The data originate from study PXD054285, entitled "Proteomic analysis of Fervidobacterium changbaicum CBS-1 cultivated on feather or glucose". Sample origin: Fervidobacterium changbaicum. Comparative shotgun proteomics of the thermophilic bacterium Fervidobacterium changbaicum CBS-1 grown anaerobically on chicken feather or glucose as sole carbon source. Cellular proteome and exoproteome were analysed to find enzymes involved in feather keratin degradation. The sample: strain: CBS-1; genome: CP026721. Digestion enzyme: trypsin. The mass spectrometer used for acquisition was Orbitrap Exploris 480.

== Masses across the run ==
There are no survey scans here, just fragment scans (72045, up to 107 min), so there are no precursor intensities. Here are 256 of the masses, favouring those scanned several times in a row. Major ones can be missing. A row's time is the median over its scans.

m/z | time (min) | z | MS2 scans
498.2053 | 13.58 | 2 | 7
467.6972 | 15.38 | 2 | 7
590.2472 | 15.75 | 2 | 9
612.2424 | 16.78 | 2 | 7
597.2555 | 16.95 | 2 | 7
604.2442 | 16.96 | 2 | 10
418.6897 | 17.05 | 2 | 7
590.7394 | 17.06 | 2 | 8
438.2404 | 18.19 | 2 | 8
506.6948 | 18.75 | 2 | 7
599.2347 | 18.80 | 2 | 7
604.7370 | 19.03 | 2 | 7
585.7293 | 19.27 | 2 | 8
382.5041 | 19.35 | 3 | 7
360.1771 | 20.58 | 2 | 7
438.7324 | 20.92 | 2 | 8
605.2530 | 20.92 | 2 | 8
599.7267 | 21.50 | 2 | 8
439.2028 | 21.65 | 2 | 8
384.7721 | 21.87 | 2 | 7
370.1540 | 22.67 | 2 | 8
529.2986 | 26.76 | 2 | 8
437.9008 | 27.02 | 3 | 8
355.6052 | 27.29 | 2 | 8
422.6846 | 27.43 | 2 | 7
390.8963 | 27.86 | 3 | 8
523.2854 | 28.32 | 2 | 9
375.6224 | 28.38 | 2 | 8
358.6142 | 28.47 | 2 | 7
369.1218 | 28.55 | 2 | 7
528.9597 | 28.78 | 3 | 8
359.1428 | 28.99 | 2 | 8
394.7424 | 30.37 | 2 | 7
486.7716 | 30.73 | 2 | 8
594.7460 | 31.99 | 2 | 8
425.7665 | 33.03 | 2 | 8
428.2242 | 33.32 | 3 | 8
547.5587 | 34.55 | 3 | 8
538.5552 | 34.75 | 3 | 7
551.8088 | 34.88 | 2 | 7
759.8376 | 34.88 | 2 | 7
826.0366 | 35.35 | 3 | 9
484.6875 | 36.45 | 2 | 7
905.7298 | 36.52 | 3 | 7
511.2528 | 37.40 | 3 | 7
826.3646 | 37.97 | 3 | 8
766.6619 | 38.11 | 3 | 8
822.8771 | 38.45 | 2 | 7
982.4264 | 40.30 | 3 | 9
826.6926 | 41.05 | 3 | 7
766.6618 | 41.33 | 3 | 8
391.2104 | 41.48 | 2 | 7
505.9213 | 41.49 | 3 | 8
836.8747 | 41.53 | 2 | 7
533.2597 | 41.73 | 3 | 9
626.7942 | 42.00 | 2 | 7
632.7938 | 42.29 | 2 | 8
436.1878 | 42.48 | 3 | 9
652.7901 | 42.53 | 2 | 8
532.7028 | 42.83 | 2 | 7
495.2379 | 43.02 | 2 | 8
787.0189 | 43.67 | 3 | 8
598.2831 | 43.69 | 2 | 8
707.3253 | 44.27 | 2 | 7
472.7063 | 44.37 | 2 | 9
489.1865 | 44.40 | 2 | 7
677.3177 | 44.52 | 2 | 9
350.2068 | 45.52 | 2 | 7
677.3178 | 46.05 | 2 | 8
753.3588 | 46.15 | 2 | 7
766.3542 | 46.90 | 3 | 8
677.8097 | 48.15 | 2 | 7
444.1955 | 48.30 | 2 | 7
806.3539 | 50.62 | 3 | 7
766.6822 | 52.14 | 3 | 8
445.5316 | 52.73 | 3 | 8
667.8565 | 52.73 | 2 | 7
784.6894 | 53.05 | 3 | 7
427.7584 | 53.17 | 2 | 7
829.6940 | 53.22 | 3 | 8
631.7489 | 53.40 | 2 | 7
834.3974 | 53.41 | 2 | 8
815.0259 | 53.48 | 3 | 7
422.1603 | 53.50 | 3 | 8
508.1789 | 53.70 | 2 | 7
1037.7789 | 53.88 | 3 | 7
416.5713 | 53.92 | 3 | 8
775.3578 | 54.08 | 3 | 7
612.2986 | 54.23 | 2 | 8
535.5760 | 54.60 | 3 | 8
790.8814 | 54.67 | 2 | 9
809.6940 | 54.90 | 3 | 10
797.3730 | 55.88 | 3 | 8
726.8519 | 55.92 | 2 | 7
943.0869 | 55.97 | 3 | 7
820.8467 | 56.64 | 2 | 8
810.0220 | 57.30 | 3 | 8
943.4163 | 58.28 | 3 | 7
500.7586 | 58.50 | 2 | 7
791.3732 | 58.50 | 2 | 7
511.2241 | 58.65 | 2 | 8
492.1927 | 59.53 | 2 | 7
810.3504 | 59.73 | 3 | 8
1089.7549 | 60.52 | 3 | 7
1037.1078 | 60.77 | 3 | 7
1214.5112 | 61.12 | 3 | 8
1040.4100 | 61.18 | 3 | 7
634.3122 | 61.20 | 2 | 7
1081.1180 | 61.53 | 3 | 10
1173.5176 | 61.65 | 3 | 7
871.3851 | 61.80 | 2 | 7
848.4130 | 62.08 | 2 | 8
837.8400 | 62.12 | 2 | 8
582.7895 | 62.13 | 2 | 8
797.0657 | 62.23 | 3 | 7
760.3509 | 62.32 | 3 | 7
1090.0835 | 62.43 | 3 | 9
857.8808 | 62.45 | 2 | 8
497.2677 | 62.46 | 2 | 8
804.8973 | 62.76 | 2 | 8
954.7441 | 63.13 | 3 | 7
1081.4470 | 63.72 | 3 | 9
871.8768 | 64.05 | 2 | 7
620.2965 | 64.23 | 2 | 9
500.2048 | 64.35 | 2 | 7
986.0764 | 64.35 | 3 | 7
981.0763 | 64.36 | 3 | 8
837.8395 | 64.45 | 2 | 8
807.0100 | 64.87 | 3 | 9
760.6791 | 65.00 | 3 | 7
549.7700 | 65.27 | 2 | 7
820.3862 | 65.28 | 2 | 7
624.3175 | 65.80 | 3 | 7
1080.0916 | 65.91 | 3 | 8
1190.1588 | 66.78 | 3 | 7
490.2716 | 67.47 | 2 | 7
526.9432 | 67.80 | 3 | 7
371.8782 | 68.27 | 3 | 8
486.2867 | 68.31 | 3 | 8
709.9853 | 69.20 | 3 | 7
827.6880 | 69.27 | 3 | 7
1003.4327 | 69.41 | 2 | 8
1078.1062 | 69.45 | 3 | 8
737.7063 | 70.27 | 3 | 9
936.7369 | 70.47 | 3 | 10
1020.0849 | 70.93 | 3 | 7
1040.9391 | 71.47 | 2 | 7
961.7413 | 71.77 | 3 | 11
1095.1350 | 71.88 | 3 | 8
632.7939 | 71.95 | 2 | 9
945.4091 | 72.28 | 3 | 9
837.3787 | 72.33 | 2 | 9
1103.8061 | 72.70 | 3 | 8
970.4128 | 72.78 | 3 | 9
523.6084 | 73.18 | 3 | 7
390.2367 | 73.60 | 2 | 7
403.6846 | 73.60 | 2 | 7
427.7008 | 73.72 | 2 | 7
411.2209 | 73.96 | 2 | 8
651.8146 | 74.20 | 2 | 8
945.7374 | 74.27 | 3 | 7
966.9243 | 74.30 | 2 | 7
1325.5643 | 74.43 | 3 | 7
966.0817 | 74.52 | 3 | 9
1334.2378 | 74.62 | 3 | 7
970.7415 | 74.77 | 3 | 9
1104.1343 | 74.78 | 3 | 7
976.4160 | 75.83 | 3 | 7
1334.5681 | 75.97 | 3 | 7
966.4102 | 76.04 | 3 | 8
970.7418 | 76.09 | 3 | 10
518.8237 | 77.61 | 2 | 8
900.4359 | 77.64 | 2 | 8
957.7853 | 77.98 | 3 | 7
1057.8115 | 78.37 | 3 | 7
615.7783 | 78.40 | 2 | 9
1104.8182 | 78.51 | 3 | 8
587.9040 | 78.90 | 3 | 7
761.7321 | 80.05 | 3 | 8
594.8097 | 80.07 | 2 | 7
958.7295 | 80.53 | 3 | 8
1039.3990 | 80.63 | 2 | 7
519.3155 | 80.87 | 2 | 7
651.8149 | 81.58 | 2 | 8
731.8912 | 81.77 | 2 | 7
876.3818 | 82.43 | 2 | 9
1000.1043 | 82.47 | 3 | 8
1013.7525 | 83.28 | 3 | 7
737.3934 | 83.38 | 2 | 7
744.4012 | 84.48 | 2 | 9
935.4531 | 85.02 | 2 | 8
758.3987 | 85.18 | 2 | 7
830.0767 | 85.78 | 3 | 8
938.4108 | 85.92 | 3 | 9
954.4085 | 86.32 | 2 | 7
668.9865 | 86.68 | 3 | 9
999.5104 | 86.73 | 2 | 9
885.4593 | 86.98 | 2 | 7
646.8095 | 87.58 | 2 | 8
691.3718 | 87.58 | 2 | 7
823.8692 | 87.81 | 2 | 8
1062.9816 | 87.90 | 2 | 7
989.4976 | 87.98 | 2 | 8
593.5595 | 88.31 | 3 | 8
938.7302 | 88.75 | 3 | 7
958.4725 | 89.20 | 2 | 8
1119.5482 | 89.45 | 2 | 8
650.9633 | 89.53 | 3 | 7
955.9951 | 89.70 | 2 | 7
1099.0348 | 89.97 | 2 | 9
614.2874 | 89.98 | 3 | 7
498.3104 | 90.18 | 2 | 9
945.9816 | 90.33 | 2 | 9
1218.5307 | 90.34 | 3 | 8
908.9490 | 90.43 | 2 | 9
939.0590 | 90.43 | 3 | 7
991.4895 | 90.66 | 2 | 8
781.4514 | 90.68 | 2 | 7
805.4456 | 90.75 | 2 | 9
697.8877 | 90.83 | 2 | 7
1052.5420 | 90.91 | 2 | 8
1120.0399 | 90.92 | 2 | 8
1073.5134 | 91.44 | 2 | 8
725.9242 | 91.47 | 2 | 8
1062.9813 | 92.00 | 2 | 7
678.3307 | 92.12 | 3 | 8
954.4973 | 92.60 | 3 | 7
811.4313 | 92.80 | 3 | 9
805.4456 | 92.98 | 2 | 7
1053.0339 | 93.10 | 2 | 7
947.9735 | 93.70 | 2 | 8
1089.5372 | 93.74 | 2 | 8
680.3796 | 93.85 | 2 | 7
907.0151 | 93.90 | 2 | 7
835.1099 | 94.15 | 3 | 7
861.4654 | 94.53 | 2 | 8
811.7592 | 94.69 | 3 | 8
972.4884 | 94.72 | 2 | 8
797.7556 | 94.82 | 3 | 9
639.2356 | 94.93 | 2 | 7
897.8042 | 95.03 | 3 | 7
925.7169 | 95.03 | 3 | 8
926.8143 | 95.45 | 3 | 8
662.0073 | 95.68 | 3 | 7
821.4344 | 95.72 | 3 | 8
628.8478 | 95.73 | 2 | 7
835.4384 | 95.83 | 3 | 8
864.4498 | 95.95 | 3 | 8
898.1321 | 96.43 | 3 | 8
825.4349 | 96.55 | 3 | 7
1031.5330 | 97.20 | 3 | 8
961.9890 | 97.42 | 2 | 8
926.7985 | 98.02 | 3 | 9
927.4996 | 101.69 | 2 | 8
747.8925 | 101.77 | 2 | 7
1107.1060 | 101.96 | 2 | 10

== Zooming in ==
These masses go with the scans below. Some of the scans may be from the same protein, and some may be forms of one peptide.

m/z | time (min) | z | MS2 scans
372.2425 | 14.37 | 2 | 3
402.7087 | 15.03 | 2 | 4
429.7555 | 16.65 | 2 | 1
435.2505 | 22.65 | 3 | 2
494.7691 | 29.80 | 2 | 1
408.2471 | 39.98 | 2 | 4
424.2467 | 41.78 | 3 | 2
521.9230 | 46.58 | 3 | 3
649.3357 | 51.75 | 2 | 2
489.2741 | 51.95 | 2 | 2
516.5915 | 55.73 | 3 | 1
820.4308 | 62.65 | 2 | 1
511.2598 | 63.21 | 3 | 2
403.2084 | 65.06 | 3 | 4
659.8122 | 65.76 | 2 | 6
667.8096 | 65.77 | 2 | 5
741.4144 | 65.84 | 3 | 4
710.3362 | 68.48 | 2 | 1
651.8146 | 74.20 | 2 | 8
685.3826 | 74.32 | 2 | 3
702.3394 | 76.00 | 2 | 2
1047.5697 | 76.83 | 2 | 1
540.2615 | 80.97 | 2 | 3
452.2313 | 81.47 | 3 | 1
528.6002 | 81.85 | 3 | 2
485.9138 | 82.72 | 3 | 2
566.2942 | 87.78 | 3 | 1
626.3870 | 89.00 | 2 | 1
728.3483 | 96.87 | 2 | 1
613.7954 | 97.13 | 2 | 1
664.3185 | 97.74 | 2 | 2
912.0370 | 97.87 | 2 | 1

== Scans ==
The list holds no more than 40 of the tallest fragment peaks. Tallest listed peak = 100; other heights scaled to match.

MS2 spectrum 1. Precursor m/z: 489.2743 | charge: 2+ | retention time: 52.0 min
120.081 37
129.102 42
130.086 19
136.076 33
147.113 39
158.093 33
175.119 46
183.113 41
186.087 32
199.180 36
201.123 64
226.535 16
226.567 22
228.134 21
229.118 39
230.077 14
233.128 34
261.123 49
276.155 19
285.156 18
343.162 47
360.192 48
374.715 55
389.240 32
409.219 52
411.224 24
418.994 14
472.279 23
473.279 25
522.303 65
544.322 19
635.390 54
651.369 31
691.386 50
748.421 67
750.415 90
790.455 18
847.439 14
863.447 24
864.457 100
Ions assigned:
immonium Y	136.076
y1-NH3	158.093
y1	175.119
b2	228.134
b3	343.162
y3	409.219
y4	522.303
y5	635.390
y6	750.415
y7-NH3	847.439
y7	864.457
Proposed peptide: INDLIAYR (99%)
Source protein: Glutamate dehydrogenase (CBS1_04315, A0ABX5QRC7)

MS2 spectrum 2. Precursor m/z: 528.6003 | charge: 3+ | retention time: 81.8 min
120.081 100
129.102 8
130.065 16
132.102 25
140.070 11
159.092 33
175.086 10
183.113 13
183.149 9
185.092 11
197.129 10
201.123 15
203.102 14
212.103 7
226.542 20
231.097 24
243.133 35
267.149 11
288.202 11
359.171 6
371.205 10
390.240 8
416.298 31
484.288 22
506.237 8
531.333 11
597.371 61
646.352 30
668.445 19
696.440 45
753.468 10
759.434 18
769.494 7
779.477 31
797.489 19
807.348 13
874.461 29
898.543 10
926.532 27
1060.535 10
Ions assigned:
immonium F	120.081
y1-H2O	129.102
immonium W	159.092
b2-H2O	212.103
b3-H2O	359.171
y3	416.298
b4-H2O	506.237
y5	646.352
y6	759.434
b6-H2O	807.348
y7	874.461
y8	1060.535
Proposed peptide: QTFFWDIDDIRK (99%)
Source protein: Glutamate dehydrogenase (CBS1_04315, A0ABX5QRC7)

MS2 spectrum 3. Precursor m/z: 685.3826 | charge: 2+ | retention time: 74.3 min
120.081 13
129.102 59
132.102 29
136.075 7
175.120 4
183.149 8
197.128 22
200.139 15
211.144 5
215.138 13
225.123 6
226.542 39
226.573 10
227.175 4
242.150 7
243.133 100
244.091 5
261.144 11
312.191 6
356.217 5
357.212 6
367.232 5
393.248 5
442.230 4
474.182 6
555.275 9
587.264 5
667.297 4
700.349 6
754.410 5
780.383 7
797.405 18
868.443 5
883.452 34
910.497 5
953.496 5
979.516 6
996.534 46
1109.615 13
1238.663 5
Ions assigned:
y1	132.102
PI-CO internal	183.149
IT-H2O internal	197.128
b2	200.139
PI internal	211.144
IT internal	215.138
LL internal	227.175
y2-H2O	243.133
NE internal	244.091
y2	261.144
PIT internal	312.191
y3-H2O	356.217
b4-NH3	393.248
b8++	442.230
TNEE internal	474.182
PITNE internal	555.275
b7	754.410
b8	883.452
b9-NH3	979.516
b9	996.534
b10	1109.615
b11	1238.663
Proposed peptide: AKPITNEELLEL (99%)
Source protein: Glutamate dehydrogenase (CBS1_04315, A0ABX5QRC7)

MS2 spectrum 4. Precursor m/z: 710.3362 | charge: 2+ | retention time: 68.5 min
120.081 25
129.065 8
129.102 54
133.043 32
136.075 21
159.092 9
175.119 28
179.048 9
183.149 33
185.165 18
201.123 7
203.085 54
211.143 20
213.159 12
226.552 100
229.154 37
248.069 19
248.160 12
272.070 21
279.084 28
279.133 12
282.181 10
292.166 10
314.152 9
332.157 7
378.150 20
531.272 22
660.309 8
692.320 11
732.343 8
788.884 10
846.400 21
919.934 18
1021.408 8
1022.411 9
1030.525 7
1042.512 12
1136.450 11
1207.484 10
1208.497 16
Ions assigned:
immonium F	120.081
immonium Y	136.075
y2	248.160
b2	279.084
b3-CH4SO	314.152
b3	378.150
y9	1042.512
Proposed peptide: M(+15.99)MVNAFAEVYKT (20%) / MM(+15.99)VNAFAEVYKT (10%)
Source protein: Glutamate dehydrogenase (CBS1_04315, A0ABX5QRC7), if the peptide is right

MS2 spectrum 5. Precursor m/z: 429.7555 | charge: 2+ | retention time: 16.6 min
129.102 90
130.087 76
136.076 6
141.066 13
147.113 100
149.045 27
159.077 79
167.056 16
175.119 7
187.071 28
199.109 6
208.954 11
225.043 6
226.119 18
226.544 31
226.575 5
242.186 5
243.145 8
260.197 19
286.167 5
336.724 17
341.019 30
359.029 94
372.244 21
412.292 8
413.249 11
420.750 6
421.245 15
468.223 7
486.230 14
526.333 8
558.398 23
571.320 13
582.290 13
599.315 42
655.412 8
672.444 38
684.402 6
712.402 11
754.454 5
Ions assigned:
y1-H2O	129.102
y1-NH3	130.087
y1	147.113
a2	159.077
b2	187.071
y2-H2O	242.186
NK internal	243.145
y2	260.197
y6++	336.724
y7++	372.244
y4-H2O	412.292
NKGL internal	413.249
prec-H2O++	420.750
prec-NH3++	421.245
b5-H2O	468.223
b5	486.230
y5	558.398
a6	571.320
b6-NH3	582.290
b6	599.315
y6-NH3	655.412
y6	672.444
a7	684.402
b7	712.402
Proposed peptide: DANKGLIK (50%) / DANKGIIK (50%)
Source protein: Glutamate dehydrogenase (CBS1_04315, A0ABX5QRC7)

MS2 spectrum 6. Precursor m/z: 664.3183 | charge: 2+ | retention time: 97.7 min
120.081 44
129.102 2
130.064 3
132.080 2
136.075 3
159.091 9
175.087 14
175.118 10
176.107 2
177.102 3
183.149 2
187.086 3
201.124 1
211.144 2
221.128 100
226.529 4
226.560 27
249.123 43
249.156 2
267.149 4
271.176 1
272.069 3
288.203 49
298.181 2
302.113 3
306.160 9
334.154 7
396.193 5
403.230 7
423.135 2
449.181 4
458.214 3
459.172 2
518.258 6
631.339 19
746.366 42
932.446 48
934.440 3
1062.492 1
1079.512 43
Ions assigned:
immonium F	120.081
immonium W	159.091
y1	175.118
a2	221.128
b2	249.123
y2-NH3	271.176
y2	288.203
WD internal	302.113
FW-CO internal	306.160
FW internal	334.154
b3	396.193
y3	403.230
FWD internal	449.181
y7-NH3++	458.214
DIDD internal	459.172
y4	518.258
y5	631.339
y6	746.366
y7	932.446
y8-NH3	1062.492
y8	1079.512
Proposed peptide: TFFWDIDDIR (99%)
Source protein: Glutamate dehydrogenase (CBS1_04315, A0ABX5QRC7)

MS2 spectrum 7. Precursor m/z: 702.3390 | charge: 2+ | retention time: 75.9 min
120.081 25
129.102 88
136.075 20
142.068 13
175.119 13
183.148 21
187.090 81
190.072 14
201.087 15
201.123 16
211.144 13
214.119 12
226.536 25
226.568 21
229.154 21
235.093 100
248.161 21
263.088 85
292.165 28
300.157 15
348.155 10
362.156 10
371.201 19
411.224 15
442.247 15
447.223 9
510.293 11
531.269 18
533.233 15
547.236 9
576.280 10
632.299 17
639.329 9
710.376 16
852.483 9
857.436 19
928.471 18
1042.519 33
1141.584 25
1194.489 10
Ions assigned:
immonium F	120.081
immonium Y	136.075
AE internal	201.087
VN internal	214.119
a2	235.093
y2	248.161
b2	263.088
YK internal	292.165
AEV internal	300.157
FAE internal	348.155
b3	362.156
y3	411.224
FAEV internal	447.223
y4	510.293
b5	547.236
y5	639.329
y6	710.376
y7	857.436
y8	928.471
y9	1042.519
y10	1141.584
Proposed peptide: MMVNAFAEVYKT (99%)
Source protein: Glutamate dehydrogenase (CBS1_04315, A0ABX5QRC7)

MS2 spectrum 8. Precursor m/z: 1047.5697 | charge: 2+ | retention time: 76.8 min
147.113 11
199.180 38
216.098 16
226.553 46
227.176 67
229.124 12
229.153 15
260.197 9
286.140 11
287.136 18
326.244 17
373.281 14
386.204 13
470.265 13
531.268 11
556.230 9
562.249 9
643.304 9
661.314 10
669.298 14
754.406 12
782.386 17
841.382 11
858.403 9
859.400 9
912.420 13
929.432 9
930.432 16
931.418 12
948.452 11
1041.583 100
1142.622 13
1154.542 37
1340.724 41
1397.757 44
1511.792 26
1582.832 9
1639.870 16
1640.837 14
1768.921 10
Ions assigned:
y1	147.113
a2	199.180
b2	227.176
y2	260.197
VEG internal	286.140
b3	326.244
y3	373.281
b8	754.406
y9	1041.583
y10	1142.622
y12	1340.724
y13	1397.757
y14	1511.792
y15	1582.832
y16	1639.870
Proposed peptide: IIVEGANGPTTPEAEEILIK (99%)
Source protein: Glutamate dehydrogenase (CBS1_04315, A0ABX5QRC7)

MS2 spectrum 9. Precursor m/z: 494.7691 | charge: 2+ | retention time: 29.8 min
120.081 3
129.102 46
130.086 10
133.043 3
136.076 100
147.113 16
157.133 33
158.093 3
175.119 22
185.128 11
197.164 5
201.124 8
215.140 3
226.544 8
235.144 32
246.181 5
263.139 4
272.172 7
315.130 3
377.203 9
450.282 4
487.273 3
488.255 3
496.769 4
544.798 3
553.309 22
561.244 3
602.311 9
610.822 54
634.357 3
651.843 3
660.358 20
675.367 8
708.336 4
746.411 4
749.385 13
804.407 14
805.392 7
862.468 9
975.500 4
Ions assigned:
y1-H2O	129.102
y1-NH3	130.086
y1	147.113
a2	157.133
b2	185.128
y3	377.203
y6	675.367
y7	804.407
Proposed peptide: ALENAITEK (98%)
Source protein: Glutamate dehydrogenase (CBS1_04315, A0ABX5QRC7)

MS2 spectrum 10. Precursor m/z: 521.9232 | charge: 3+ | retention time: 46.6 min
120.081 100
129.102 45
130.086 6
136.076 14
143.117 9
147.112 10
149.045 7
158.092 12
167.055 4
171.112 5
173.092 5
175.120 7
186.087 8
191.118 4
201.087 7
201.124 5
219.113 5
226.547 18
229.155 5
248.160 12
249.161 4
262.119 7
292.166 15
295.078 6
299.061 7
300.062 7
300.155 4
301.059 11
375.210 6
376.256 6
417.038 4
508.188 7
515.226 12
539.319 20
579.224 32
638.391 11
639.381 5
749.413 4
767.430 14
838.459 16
Ions assigned:
immonium F	120.081
y1-H2O	129.102
y1-NH3	130.086
immonium Y	136.076
y1	147.112
NA-CO internal	158.092
AE-CO internal	173.092
NA internal	186.087
AF-CO internal	191.118
AE internal	201.087
AF internal	219.113
y2	248.160
YK internal	292.166
b2	295.078
AEV internal	300.155
y6-H2O++	375.210
y3	376.256
b4	508.188
b5-CH4SO	515.226
y4	539.319
b5	579.224
y5	638.391
y6-H2O	749.413
y6	767.430
y7	838.459
Proposed peptide: M(+15.99)M(+15.99)VNAFAEVYKTK (98%)
Source protein: Glutamate dehydrogenase (CBS1_04315, A0ABX5QRC7)

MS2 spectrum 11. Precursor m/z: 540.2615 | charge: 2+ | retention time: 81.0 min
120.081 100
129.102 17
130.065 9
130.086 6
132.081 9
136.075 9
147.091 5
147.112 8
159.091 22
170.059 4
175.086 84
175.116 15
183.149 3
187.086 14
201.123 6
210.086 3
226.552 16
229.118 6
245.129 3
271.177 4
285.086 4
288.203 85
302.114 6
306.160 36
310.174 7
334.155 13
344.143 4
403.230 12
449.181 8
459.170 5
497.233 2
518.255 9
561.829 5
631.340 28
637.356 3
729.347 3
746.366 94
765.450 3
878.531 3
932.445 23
Compared with scan 6, this peptide measures about 248.11 Da lighter. Recurring here: that scan's y1, y2, y3, y4, y5, y6 and y7.
Ions assigned:
immonium F	120.081
immonium W	159.091
y1	175.116
DI-CO internal	201.123
DI internal	229.118
y2-NH3	271.177
y2	288.203
WD internal	302.114
a2	306.160
b2	334.155
DID internal	344.143
y3	403.230
b3	449.181
DIDD internal	459.170
y4	518.255
y5	631.340
y6-NH3	729.347
y6	746.366
y7	932.445
Proposed peptide: FWDIDDIR (99%)
Source protein: Glutamate dehydrogenase (CBS1_04315, A0ABX5QRC7)

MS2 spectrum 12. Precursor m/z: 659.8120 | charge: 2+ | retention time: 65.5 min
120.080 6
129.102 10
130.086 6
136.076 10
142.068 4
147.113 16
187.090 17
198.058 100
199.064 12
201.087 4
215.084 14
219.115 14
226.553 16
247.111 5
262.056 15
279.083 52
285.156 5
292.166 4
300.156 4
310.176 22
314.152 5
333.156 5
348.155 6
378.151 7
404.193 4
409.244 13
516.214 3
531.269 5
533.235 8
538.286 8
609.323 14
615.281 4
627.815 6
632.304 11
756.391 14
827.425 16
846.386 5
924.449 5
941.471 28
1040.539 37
Ions assigned:
immonium F	120.080
y1-H2O	129.102
y1-NH3	130.086
immonium Y	136.076
y1	147.113
AE internal	201.087
b2-CH4SO	215.084
M(+15.99)V-CO internal	219.115
M(+15.99)V internal	247.111
b2	279.083
VNA internal	285.156
y2-H2O	292.166
AEV internal	300.156
y2	310.176
b3-CH4SO	314.152
NAF internal	333.156
FAE internal	348.155
b3	378.151
NAFA internal	404.193
y3	409.244
y4	538.286
y5	609.323
prec-CH4SO++	627.815
y6	756.391
y7	827.425
b8-CH4SO	846.386
y8-NH3	924.449
y8	941.471
y9	1040.539
Proposed peptide: MM(+15.99)VNAFAEVYK (90%) / M(+15.99)MVNAFAEVYK (10%)
Source protein: Glutamate dehydrogenase (CBS1_04315, A0ABX5QRC7)

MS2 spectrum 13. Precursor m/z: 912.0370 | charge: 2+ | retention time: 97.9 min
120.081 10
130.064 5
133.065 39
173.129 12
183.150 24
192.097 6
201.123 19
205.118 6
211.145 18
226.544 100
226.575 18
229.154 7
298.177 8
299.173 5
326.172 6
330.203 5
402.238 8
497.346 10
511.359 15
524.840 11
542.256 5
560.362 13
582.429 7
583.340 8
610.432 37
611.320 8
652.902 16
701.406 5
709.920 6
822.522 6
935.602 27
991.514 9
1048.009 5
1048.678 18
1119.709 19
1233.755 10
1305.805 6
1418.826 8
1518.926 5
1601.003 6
Ions assigned:
y2	205.118
LAN internal	299.173
PDI internal	326.172
b5	511.359
b10++	524.840
b11++	560.362
a6	582.429
b6	610.432
b13++	652.902
b15-NH3++	701.406
b15++	709.920
b8	822.522
b9	935.602
b10	1048.678
b11	1119.709
b12	1233.755
b15	1418.826
Proposed peptide: KGVLIVPDILANAGGVTVS (99%)
Source protein: Glutamate dehydrogenase (CBS1_04315, A0ABX5QRC7)

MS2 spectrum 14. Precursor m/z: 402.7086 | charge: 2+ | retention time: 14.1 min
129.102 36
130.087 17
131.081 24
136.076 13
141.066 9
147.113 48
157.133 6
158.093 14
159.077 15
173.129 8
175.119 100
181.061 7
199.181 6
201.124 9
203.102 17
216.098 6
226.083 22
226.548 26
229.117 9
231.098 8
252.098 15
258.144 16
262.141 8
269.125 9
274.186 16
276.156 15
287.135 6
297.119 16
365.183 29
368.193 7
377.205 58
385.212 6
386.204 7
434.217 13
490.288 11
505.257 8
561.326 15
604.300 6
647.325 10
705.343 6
Ions assigned:
y1-H2O	129.102
y1-NH3	130.087
y1	147.113
a2	216.098
b2-H2O	226.083
y2-H2O	258.144
y2	276.156
a3	287.135
b3-H2O	297.119
y3	377.205
y4	490.288
y5	561.326
Proposed peptide: ENAITEK (99%)
Source protein: Glutamate dehydrogenase (CBS1_04315, A0ABX5QRC7)

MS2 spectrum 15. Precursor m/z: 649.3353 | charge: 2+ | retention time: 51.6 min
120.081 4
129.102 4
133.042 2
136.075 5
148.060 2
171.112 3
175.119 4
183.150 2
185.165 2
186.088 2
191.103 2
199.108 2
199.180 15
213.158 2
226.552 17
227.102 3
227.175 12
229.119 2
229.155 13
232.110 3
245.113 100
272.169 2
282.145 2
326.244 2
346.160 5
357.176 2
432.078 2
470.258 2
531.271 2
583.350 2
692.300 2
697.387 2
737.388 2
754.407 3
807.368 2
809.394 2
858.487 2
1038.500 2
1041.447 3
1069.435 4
Compared with scan 8, this peptide measures about 796.47 Da lighter. The peaks in common include that scan's b2, b3 and b8. Moved by the same mass: that scan's y9 to 245.113 (y2 here), y10 to 346.160 (y3 here).
Ions assigned:
y1	148.060
PT-CO internal	171.112
IV-CO internal	185.165
AN internal	186.088
PT internal	199.108
a2	199.180
IV internal	213.158
y2-H2O	227.102
b2	227.175
VE internal	229.119
y2	245.113
b3	326.244
y3	346.160
VEGA internal	357.176
b6	583.350
b7	697.387
b8-NH3	737.388
b8	754.407
Proposed peptide: IIVEGANGPTTPE (99%)
Source protein: Glutamate dehydrogenase (CBS1_04315, A0ABX5QRC7)

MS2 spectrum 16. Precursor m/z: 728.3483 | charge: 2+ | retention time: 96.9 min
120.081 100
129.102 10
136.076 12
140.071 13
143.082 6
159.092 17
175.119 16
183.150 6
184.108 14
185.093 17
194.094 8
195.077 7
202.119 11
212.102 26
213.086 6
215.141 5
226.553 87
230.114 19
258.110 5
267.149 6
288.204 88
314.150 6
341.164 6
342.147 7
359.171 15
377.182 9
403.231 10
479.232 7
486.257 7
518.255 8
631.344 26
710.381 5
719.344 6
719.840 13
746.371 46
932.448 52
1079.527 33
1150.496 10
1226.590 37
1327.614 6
Relative to scan 6, the neutral mass is about 128.06 Da heavier. Recurring here: scan 6's y1, y2, y3, y4, y5, y6, y7 and y8. Moved by the same mass: that scan's b2 to 377.182 (b3 here).
Ions assigned:
immonium F	120.081
immonium W	159.092
y1	175.119
a2	202.119
b2-H2O	212.102
b2-NH3	213.086
b2	230.114
y2	288.204
b3-H2O	359.171
b3	377.182
y3	403.231
y4	518.255
y5	631.344
prec-H2O++	719.344
prec-NH3++	719.840
y6	746.371
y7	932.448
y8	1079.527
b9-H2O	1150.496
y9	1226.590
Proposed peptide: QTFFWDIDDIR (99%)
Source protein: Glutamate dehydrogenase (CBS1_04315, A0ABX5QRC7)

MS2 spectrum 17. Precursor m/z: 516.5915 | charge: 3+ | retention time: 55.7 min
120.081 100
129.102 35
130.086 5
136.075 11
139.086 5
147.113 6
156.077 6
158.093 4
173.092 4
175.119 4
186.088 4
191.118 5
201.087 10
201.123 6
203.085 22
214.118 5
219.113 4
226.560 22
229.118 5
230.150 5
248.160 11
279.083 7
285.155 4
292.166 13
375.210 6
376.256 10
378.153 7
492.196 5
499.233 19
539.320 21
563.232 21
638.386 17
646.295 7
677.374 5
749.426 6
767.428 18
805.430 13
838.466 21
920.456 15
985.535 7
Against scan 10, this peptide measures about 16.00 Da lighter. Shared peaks include that scan's y1, y2, y3, y4, y5, y6 and y7. Moved by the same mass: that scan's b2 to 279.083, b4 to 492.196, b5 to 563.232.
Ions assigned:
immonium F	120.081
y1-H2O	129.102
y1-NH3	130.086
immonium Y	136.075
y1	147.113
NA-CO internal	158.093
AE-CO internal	173.092
NA internal	186.088
AF-CO internal	191.118
AE internal	201.087
EV-CO internal	201.123
VN internal	214.118
AF internal	219.113
EV internal	229.118
y2-H2O	230.150
y2	248.160
b2	279.083
VNA internal	285.155
YK internal	292.166
y6-H2O++	375.210
y3	376.256
b3	378.153
b4	492.196
b5-CH4SO	499.233
y4	539.320
b5	563.232
y5	638.386
y6-H2O	749.426
y6	767.428
y7	838.466
y8	985.535
Proposed peptide: M(+15.99)MVNAFAEVYKTK (75%) / MM(+15.99)VNAFAEVYKTK (25%)
Source protein: Glutamate dehydrogenase (CBS1_04315, A0ABX5QRC7)

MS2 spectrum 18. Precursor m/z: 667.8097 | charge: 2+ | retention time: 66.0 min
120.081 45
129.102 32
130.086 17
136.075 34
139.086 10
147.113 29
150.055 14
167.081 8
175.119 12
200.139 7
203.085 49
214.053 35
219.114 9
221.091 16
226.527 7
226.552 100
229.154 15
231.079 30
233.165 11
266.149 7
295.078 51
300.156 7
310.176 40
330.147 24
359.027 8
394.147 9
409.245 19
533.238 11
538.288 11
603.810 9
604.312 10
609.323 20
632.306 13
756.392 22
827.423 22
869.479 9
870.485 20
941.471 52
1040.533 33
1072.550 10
Relative to scan 12, the neutral mass is about 16.00 Da heavier. Recurring here: scan 12's y2, y3, y4, y5, y6, y7, y8 and y9. Moved by the same mass: that scan's b2 to 295.078, b3 to 394.147.
Ions assigned:
immonium F	120.081
y1-H2O	129.102
y1-NH3	130.086
immonium Y	136.075
y1	147.113
AF internal	219.114
b2-CH4SO	231.079
b2	295.078
AEV internal	300.156
y2	310.176
b3-CH4SO	330.147
b3	394.147
y3	409.245
y4	538.288
y5	609.323
y6	756.392
y7	827.423
y8	941.471
y9	1040.533
Proposed peptide: M(+15.99)M(+15.99)VNAFAEVYK (99%)
Source protein: Glutamate dehydrogenase (CBS1_04315, A0ABX5QRC7)

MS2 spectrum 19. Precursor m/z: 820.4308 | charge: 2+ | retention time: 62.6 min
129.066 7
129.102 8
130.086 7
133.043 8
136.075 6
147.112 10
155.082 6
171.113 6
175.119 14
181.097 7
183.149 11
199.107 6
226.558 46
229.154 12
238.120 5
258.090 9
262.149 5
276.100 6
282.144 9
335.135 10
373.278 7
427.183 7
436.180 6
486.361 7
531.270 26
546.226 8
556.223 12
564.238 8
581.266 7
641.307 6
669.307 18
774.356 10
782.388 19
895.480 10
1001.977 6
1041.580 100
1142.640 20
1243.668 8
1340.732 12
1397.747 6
Against scan 8, this peptide measures about 454.28 Da lighter. Recurring here: scan 8's y1, y3, y9, y10, y12 and y13.
Ions assigned:
b2	129.066
y1-H2O	129.102
y1-NH3	130.086
y1	147.112
y3	373.278
PEAE internal	427.183
y4	486.361
PEAEE internal	556.223
b7-H2O	581.266
PEAEEI internal	669.307
y9	1041.580
y10	1142.640
y11	1243.668
y12	1340.732
y13	1397.747
Proposed peptide: GANGPTTPEAEEILIK (99%)
Source protein: Glutamate dehydrogenase (CBS1_04315, A0ABX5QRC7)

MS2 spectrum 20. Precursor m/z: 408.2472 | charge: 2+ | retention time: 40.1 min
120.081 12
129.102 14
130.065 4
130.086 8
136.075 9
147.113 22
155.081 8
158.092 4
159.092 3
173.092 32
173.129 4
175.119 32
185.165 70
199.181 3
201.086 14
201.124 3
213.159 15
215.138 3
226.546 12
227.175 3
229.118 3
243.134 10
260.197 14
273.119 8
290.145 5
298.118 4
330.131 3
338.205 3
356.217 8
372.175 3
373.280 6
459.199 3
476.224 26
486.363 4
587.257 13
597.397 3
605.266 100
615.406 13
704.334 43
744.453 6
Compared with scan 19, the neutral mass is about 824.37 Da lighter. Recurring here: scan 19's y1, y3 and y4.
Ions assigned:
y1-H2O	129.102
y1-NH3	130.086
y1	147.113
a2	173.092
b2	201.086
y2	260.197
b3	330.131
EIL-H2O internal	338.205
EIL internal	356.217
EEI internal	372.175
y3	373.280
y4	486.363
y5-H2O	597.397
y5	615.406
y6	744.453
Proposed peptide: AEEILIK (99%)
Source protein: Glutamate dehydrogenase (CBS1_04315, A0ABX5QRC7)

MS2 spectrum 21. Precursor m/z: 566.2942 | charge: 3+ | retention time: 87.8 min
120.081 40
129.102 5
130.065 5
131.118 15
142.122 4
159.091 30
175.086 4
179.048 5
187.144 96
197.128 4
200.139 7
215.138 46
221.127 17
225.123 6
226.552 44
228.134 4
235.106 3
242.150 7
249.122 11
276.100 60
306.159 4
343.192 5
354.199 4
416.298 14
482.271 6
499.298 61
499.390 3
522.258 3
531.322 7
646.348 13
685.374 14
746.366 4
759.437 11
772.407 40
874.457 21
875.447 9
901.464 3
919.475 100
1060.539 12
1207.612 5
Compared with scan 2, this peptide measures about 113.08 Da heavier. The peaks in common include that scan's y3, y5, y6, y7 and y8.
Ions assigned:
immonium F	120.081
y1-H2O	129.102
immonium W	159.091
y3-NH3++	200.139
b2-NH3	225.123
b2	242.150
b3	343.192
y3	416.298
y8-NH3++	522.258
y4	531.322
y5	646.348
y6	759.437
y7	874.457
y8	1060.539
y9	1207.612
Proposed peptide: LQTFFWDIDDIRK (99%)
Source protein: Glutamate dehydrogenase (CBS1_04315, A0ABX5QRC7)

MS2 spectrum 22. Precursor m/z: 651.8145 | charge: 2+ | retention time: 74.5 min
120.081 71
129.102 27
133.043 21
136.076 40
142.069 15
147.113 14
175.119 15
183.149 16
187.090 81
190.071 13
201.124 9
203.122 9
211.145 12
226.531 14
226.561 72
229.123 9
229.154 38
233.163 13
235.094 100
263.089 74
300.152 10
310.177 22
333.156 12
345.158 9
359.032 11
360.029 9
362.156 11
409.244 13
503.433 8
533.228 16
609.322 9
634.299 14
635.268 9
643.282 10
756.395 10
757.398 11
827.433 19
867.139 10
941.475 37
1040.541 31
Against scan 12, this peptide measures about 16.00 Da lighter. Recurring here: scan 12's y1, y2, y3, y5, y6, y7, y8 and y9. Moved by the same mass: that scan's b2 to 263.089, b3 to 362.156.
Ions assigned:
immonium F	120.081
y1-H2O	129.102
immonium Y	136.076
y1	147.113
a2	235.094
b2	263.089
y2	310.177
NAF internal	333.156
MVN internal	345.158
b3	362.156
y3	409.244
y5	609.322
y6	756.395
y7	827.433
y8	941.475
y9	1040.541
Proposed peptide: MMVNAFAEVYK (99%)
Source protein: Glutamate dehydrogenase (CBS1_04315, A0ABX5QRC7)

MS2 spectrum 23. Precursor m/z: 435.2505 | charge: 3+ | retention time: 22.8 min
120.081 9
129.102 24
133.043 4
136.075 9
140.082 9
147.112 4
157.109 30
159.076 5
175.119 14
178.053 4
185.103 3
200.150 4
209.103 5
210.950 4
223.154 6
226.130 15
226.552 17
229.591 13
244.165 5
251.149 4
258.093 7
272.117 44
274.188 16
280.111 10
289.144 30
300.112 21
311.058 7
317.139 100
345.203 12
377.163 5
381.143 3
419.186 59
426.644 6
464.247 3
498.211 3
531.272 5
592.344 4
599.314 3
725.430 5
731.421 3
Ions assigned:
y1-H2O	129.102
immonium Y	136.075
y1	147.112
a2	159.076
y2	244.165
y4	464.247
y5	592.344
b6	599.314
Proposed peptide: DANKGLIKGYPK (45%) / DANKGIIKGYPK (45%)
Source protein: Glutamate dehydrogenase (CBS1_04315, A0ABX5QRC7)

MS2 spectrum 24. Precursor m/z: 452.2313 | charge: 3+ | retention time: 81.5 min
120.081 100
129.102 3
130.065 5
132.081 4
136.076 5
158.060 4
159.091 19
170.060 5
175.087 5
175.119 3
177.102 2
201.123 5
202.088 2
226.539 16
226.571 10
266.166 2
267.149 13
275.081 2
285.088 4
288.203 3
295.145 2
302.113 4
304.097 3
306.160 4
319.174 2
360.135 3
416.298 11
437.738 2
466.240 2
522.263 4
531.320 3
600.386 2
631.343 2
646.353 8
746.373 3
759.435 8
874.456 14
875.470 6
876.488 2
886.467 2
Against scan 2, this peptide measures about 229.11 Da lighter. The peaks in common include that scan's y3, y5, y6 and y7.
Ions assigned:
immonium F	120.081
y1-H2O	129.102
immonium W	159.091
y4++	266.166
a2	267.149
b2	295.145
WD internal	302.113
y3	416.298
y7++	437.738
y8-NH3++	522.263
y4	531.320
y5	646.353
y6	759.435
y7	874.456
Proposed peptide: FFWDIDDIRK (99%)
Source protein: Glutamate dehydrogenase (CBS1_04315, A0ABX5QRC7)

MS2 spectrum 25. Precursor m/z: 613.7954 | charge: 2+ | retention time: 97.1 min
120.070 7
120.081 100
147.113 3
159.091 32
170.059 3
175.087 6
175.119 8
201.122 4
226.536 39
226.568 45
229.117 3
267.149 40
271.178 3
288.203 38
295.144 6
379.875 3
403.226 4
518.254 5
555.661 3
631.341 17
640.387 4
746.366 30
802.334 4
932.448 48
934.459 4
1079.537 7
Compared with scan 6, this peptide measures about 101.05 Da lighter. Recurring here: that scan's y1, y2, y3, y4, y5, y6 and y7. Moved by the same mass: scan 6's b3 to 295.144 (b2 here).
Ions assigned:
immonium F	120.081
immonium W	159.091
y1	175.119
DI-CO internal	201.122
DI internal	229.117
a2	267.149
y2-NH3	271.178
y2	288.203
b2	295.144
y3	403.226
y4	518.254
y5	631.341
y6	746.366
y7	932.448
Proposed peptide: FFWDIDDIR (99%)
Source protein: Glutamate dehydrogenase (CBS1_04315, A0ABX5QRC7)

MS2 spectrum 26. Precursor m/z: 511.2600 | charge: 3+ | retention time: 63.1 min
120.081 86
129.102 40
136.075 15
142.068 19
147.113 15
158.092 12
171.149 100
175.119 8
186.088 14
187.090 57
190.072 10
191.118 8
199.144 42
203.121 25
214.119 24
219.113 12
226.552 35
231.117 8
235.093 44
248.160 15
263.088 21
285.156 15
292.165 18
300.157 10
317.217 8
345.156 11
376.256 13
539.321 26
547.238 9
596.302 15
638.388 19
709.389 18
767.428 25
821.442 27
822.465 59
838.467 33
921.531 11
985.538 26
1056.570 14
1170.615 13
Compared with scan 10, the neutral mass is about 31.99 Da lighter. Recurring here: scan 10's y1, y2, y3, y4, y5, y6 and y7. Moved by the same mass: that scan's b2 to 263.088, b5 to 547.238.
Ions assigned:
immonium F	120.081
y1-H2O	129.102
immonium Y	136.075
y1	147.113
NA-CO internal	158.092
NA internal	186.088
AF-CO internal	191.118
MV-CO internal	203.121
VN internal	214.119
AF internal	219.113
MV internal	231.117
a2	235.093
y2	248.160
b2	263.088
VNA internal	285.156
YK internal	292.165
AEV internal	300.157
MVN internal	345.156
y3	376.256
y4	539.321
b5	547.238
y5	638.388
y6	767.428
y7-NH3	821.442
y7	838.467
y8	985.538
y9	1056.570
y10	1170.615
Proposed peptide: MMVNAFAEVYKTK (99%)
Source protein: Glutamate dehydrogenase (CBS1_04315, A0ABX5QRC7)

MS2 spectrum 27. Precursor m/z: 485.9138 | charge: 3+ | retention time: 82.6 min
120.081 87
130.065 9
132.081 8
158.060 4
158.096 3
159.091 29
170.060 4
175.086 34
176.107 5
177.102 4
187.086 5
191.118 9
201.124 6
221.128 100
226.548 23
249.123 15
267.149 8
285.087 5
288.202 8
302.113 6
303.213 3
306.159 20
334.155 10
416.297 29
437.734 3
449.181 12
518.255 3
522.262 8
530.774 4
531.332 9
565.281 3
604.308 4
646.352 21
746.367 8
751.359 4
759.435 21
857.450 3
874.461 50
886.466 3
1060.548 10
Compared with scan 24, this peptide measures about 101.05 Da heavier. Recurring here: scan 24's y3, y5, y6, y7 and y7++.
Ions assigned:
immonium F	120.081
immonium W	159.091
a2	221.128
b2	249.123
WD internal	302.113
y2	303.213
FW-CO internal	306.159
FW internal	334.155
y3	416.297
y7++	437.734
FWD internal	449.181
y8-NH3++	522.262
y8++	530.774
y9++	604.308
y5	646.352
y6	759.435
y7	874.461
y8	1060.548
Proposed peptide: TFFWDIDDIRK (99%)
Source protein: Glutamate dehydrogenase (CBS1_04315, A0ABX5QRC7)

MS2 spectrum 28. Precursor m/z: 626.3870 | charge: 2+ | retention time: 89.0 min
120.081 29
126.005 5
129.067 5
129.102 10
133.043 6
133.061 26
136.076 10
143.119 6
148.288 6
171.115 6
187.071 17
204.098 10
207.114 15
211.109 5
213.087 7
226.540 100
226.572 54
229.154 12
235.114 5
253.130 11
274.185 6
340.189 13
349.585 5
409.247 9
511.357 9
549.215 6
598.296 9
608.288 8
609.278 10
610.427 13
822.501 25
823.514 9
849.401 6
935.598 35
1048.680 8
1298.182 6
Against scan 13, this peptide measures about 571.30 Da lighter. Shared peaks include scan 13's b5, b6, b9 and b10.
Ions assigned:
y1	133.061
y2-NH3	187.071
y2	204.098
b5	511.357
b6	610.427
b8	822.501
b9	935.598
b10	1048.680
Proposed peptide: KGVLIVPDILAN (99%)
Source protein: Glutamate dehydrogenase (CBS1_04315, A0ABX5QRC7)

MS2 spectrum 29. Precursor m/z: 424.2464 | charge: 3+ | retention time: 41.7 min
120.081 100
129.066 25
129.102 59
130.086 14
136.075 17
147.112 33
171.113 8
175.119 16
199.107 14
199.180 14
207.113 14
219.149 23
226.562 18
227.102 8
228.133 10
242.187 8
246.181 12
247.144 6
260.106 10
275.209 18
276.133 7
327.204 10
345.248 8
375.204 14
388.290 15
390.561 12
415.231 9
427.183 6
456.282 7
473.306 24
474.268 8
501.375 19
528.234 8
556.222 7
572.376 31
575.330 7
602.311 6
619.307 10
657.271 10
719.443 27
Ions assigned:
y1-H2O	129.102
y1-NH3	130.086
y1	147.112
a2	171.113
b2	199.107
y2	275.209
y3	388.290
y10+++	390.561
PEAE internal	427.183
y4	501.375
b5	528.234
PEAEE internal	556.222
b6	657.271
Proposed peptide: TPEAEEILIKK (99%)
Source protein: Glutamate dehydrogenase (CBS1_04315, A0ABX5QRC7)

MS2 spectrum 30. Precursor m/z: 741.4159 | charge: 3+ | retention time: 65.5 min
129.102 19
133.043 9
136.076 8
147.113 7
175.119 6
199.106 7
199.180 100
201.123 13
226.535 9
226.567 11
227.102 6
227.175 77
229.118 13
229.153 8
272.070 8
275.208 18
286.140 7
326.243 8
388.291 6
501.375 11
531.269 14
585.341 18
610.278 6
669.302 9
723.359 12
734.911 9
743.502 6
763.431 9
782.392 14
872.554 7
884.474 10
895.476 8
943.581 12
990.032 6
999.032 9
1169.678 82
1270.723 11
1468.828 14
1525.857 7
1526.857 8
Compared with scan 8, this peptide measures about 128.10 Da heavier. Shared peaks include scan 8's b2, b3 and y1. Shifted by that mass: scan 8's y2 to 388.291 (y3 here), y3 to 501.375 (y4 here), y9 to 1169.678 (y10 here), y10 to 1270.723 (y11 here), y12 to 1468.828 (y13 here).
Ions assigned:
y1-H2O	129.102
y1	147.113
PT internal	199.106
a2	199.180
VE-CO internal	201.123
PE internal	227.102
b2	227.175
VE internal	229.118
y2	275.208
VEG internal	286.140
b3	326.243
y3	388.291
y4	501.375
y10++	585.341
y13++	734.911
y6	743.502
y14++	763.431
y17++	884.474
y8	943.581
y10	1169.678
y11	1270.723
y13	1468.828
y14	1525.857
y14 isotope	1526.857
Proposed peptide: IIVEGANGPTTPEAEEILIKK (99%)
Source protein: Glutamate dehydrogenase (CBS1_04315, A0ABX5QRC7)

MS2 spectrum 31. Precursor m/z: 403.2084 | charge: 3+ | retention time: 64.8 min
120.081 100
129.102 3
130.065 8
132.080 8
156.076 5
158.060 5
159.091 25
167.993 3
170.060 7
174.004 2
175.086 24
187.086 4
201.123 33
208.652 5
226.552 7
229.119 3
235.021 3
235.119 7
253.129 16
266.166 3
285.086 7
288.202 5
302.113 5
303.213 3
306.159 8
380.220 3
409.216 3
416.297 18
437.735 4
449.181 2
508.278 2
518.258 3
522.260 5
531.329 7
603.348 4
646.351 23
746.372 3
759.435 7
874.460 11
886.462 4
Compared with scan 11, this peptide measures about 128.09 Da heavier. Shared peaks include that scan's b3. Moved by the same mass: scan 11's y1 to 303.213 (y2 here), y2 to 416.297 (y3 here), y3 to 531.329 (y4 here), y4 to 646.351 (y5 here), y5 to 759.435 (y6 here).
Ions assigned:
immonium F	120.081
y1-H2O	129.102
immonium W	159.091
DI-CO internal	201.123
y3++	208.652
DI internal	229.119
y4++	266.166
WD internal	302.113
y2	303.213
a2	306.159
y6++	380.220
y3	416.297
y7++	437.735
b3	449.181
y4	531.329
y5	646.351
y6	759.435
y7	874.460
Proposed peptide: FWDIDDIRK (98%)
Source protein: Glutamate dehydrogenase (CBS1_04315, A0ABX5QRC7)

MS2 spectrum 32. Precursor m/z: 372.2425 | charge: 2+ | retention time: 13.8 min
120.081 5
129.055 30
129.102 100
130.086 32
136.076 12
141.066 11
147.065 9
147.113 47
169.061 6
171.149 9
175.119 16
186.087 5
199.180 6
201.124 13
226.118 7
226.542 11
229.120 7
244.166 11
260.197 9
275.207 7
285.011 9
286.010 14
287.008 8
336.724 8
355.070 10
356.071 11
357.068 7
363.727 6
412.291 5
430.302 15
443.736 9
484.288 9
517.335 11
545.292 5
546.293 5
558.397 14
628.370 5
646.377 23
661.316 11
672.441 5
Ions assigned:
y1-H2O	129.102
y1-NH3	130.086
y1	147.113
b2-NH3	169.061
b2	186.087
y2	260.197
y6++	336.724
prec-NH3++	363.727
y4-H2O	412.291
y4	430.302
b5	484.288
y5	558.397
y6	672.441
Proposed peptide: ANKGLIK (50%) / ANKGIIK (50%)
Source protein: Glutamate dehydrogenase (CBS1_04315, A0ABX5QRC7)

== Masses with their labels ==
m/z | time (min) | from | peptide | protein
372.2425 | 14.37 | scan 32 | ANKGLIK (I or L uncertain) | Glutamate dehydrogenase (A0ABX5QRC7)
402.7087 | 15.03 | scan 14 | ENAITEK | Glutamate dehydrogenase (A0ABX5QRC7)
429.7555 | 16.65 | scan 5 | DANKGLIK (I or L uncertain) | Glutamate dehydrogenase (A0ABX5QRC7)
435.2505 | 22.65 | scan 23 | DANKGLIKGYPK (I or L uncertain) | Glutamate dehydrogenase (A0ABX5QRC7)
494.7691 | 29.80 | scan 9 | ALENAITEK | Glutamate dehydrogenase (A0ABX5QRC7)
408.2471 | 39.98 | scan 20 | AEEILIK | Glutamate dehydrogenase (A0ABX5QRC7)
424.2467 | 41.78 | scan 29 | TPEAEEILIKK | Glutamate dehydrogenase (A0ABX5QRC7)
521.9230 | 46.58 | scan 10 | M(+15.99)M(+15.99)VNAFAEVYKTK | Glutamate dehydrogenase (A0ABX5QRC7)
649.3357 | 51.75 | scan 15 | IIVEGANGPTTPE | Glutamate dehydrogenase (A0ABX5QRC7)
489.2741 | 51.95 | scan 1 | INDLIAYR | Glutamate dehydrogenase (A0ABX5QRC7)
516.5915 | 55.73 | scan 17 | M(+15.99)MVNAFAEVYKTK (site uncertain) | Glutamate dehydrogenase (A0ABX5QRC7)
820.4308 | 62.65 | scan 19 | GANGPTTPEAEEILIK | Glutamate dehydrogenase (A0ABX5QRC7)
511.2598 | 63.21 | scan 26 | MMVNAFAEVYKTK | Glutamate dehydrogenase (A0ABX5QRC7)
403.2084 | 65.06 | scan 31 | FWDIDDIRK | Glutamate dehydrogenase (A0ABX5QRC7)
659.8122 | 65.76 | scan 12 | MM(+15.99)VNAFAEVYK (site uncertain) | Glutamate dehydrogenase (A0ABX5QRC7)
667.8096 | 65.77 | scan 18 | M(+15.99)M(+15.99)VNAFAEVYK | Glutamate dehydrogenase (A0ABX5QRC7)
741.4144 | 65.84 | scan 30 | IIVEGANGPTTPEAEEILIKK | Glutamate dehydrogenase (A0ABX5QRC7)
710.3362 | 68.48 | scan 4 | M(+15.99)MVNAFAEVYKT (only a guess) | Glutamate dehydrogenase (A0ABX5QRC7), if the peptide is right
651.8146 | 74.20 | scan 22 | MMVNAFAEVYK | Glutamate dehydrogenase (A0ABX5QRC7)
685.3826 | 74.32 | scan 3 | AKPITNEELLEL | Glutamate dehydrogenase (A0ABX5QRC7)
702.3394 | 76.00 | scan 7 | MMVNAFAEVYKT | Glutamate dehydrogenase (A0ABX5QRC7)
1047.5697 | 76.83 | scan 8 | IIVEGANGPTTPEAEEILIK | Glutamate dehydrogenase (A0ABX5QRC7)
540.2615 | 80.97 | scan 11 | FWDIDDIR | Glutamate dehydrogenase (A0ABX5QRC7)
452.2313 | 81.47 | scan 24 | FFWDIDDIRK | Glutamate dehydrogenase (A0ABX5QRC7)
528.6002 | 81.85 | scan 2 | QTFFWDIDDIRK | Glutamate dehydrogenase (A0ABX5QRC7)
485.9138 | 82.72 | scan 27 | TFFWDIDDIRK | Glutamate dehydrogenase (A0ABX5QRC7)
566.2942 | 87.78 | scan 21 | LQTFFWDIDDIRK | Glutamate dehydrogenase (A0ABX5QRC7)
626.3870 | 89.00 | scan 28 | KGVLIVPDILAN | Glutamate dehydrogenase (A0ABX5QRC7)
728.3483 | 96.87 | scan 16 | QTFFWDIDDIR | Glutamate dehydrogenase (A0ABX5QRC7)
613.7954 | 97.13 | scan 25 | FFWDIDDIR | Glutamate dehydrogenase (A0ABX5QRC7)
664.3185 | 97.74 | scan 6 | TFFWDIDDIR | Glutamate dehydrogenase (A0ABX5QRC7)
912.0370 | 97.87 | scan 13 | KGVLIVPDILANAGGVTVS | Glutamate dehydrogenase (A0ABX5QRC7)

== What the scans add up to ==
- Scans 1, 2, 3, 5, 6, 7, 8, 9, 10, 11, 12, 13, 14, 15, 16, 17, 18, 19, 20, 21, 22, 23, 24, 25, 26, 27, 28, 29, 30, 31 and 32: 27 peptides of Glutamate dehydrogenase (CBS1_04315, A0ABX5QRC7). These scans cover residues 264-295, 304-312, 321-359, 367-379 and 384-396 of its 427 residues. Scan 4 may belong here too.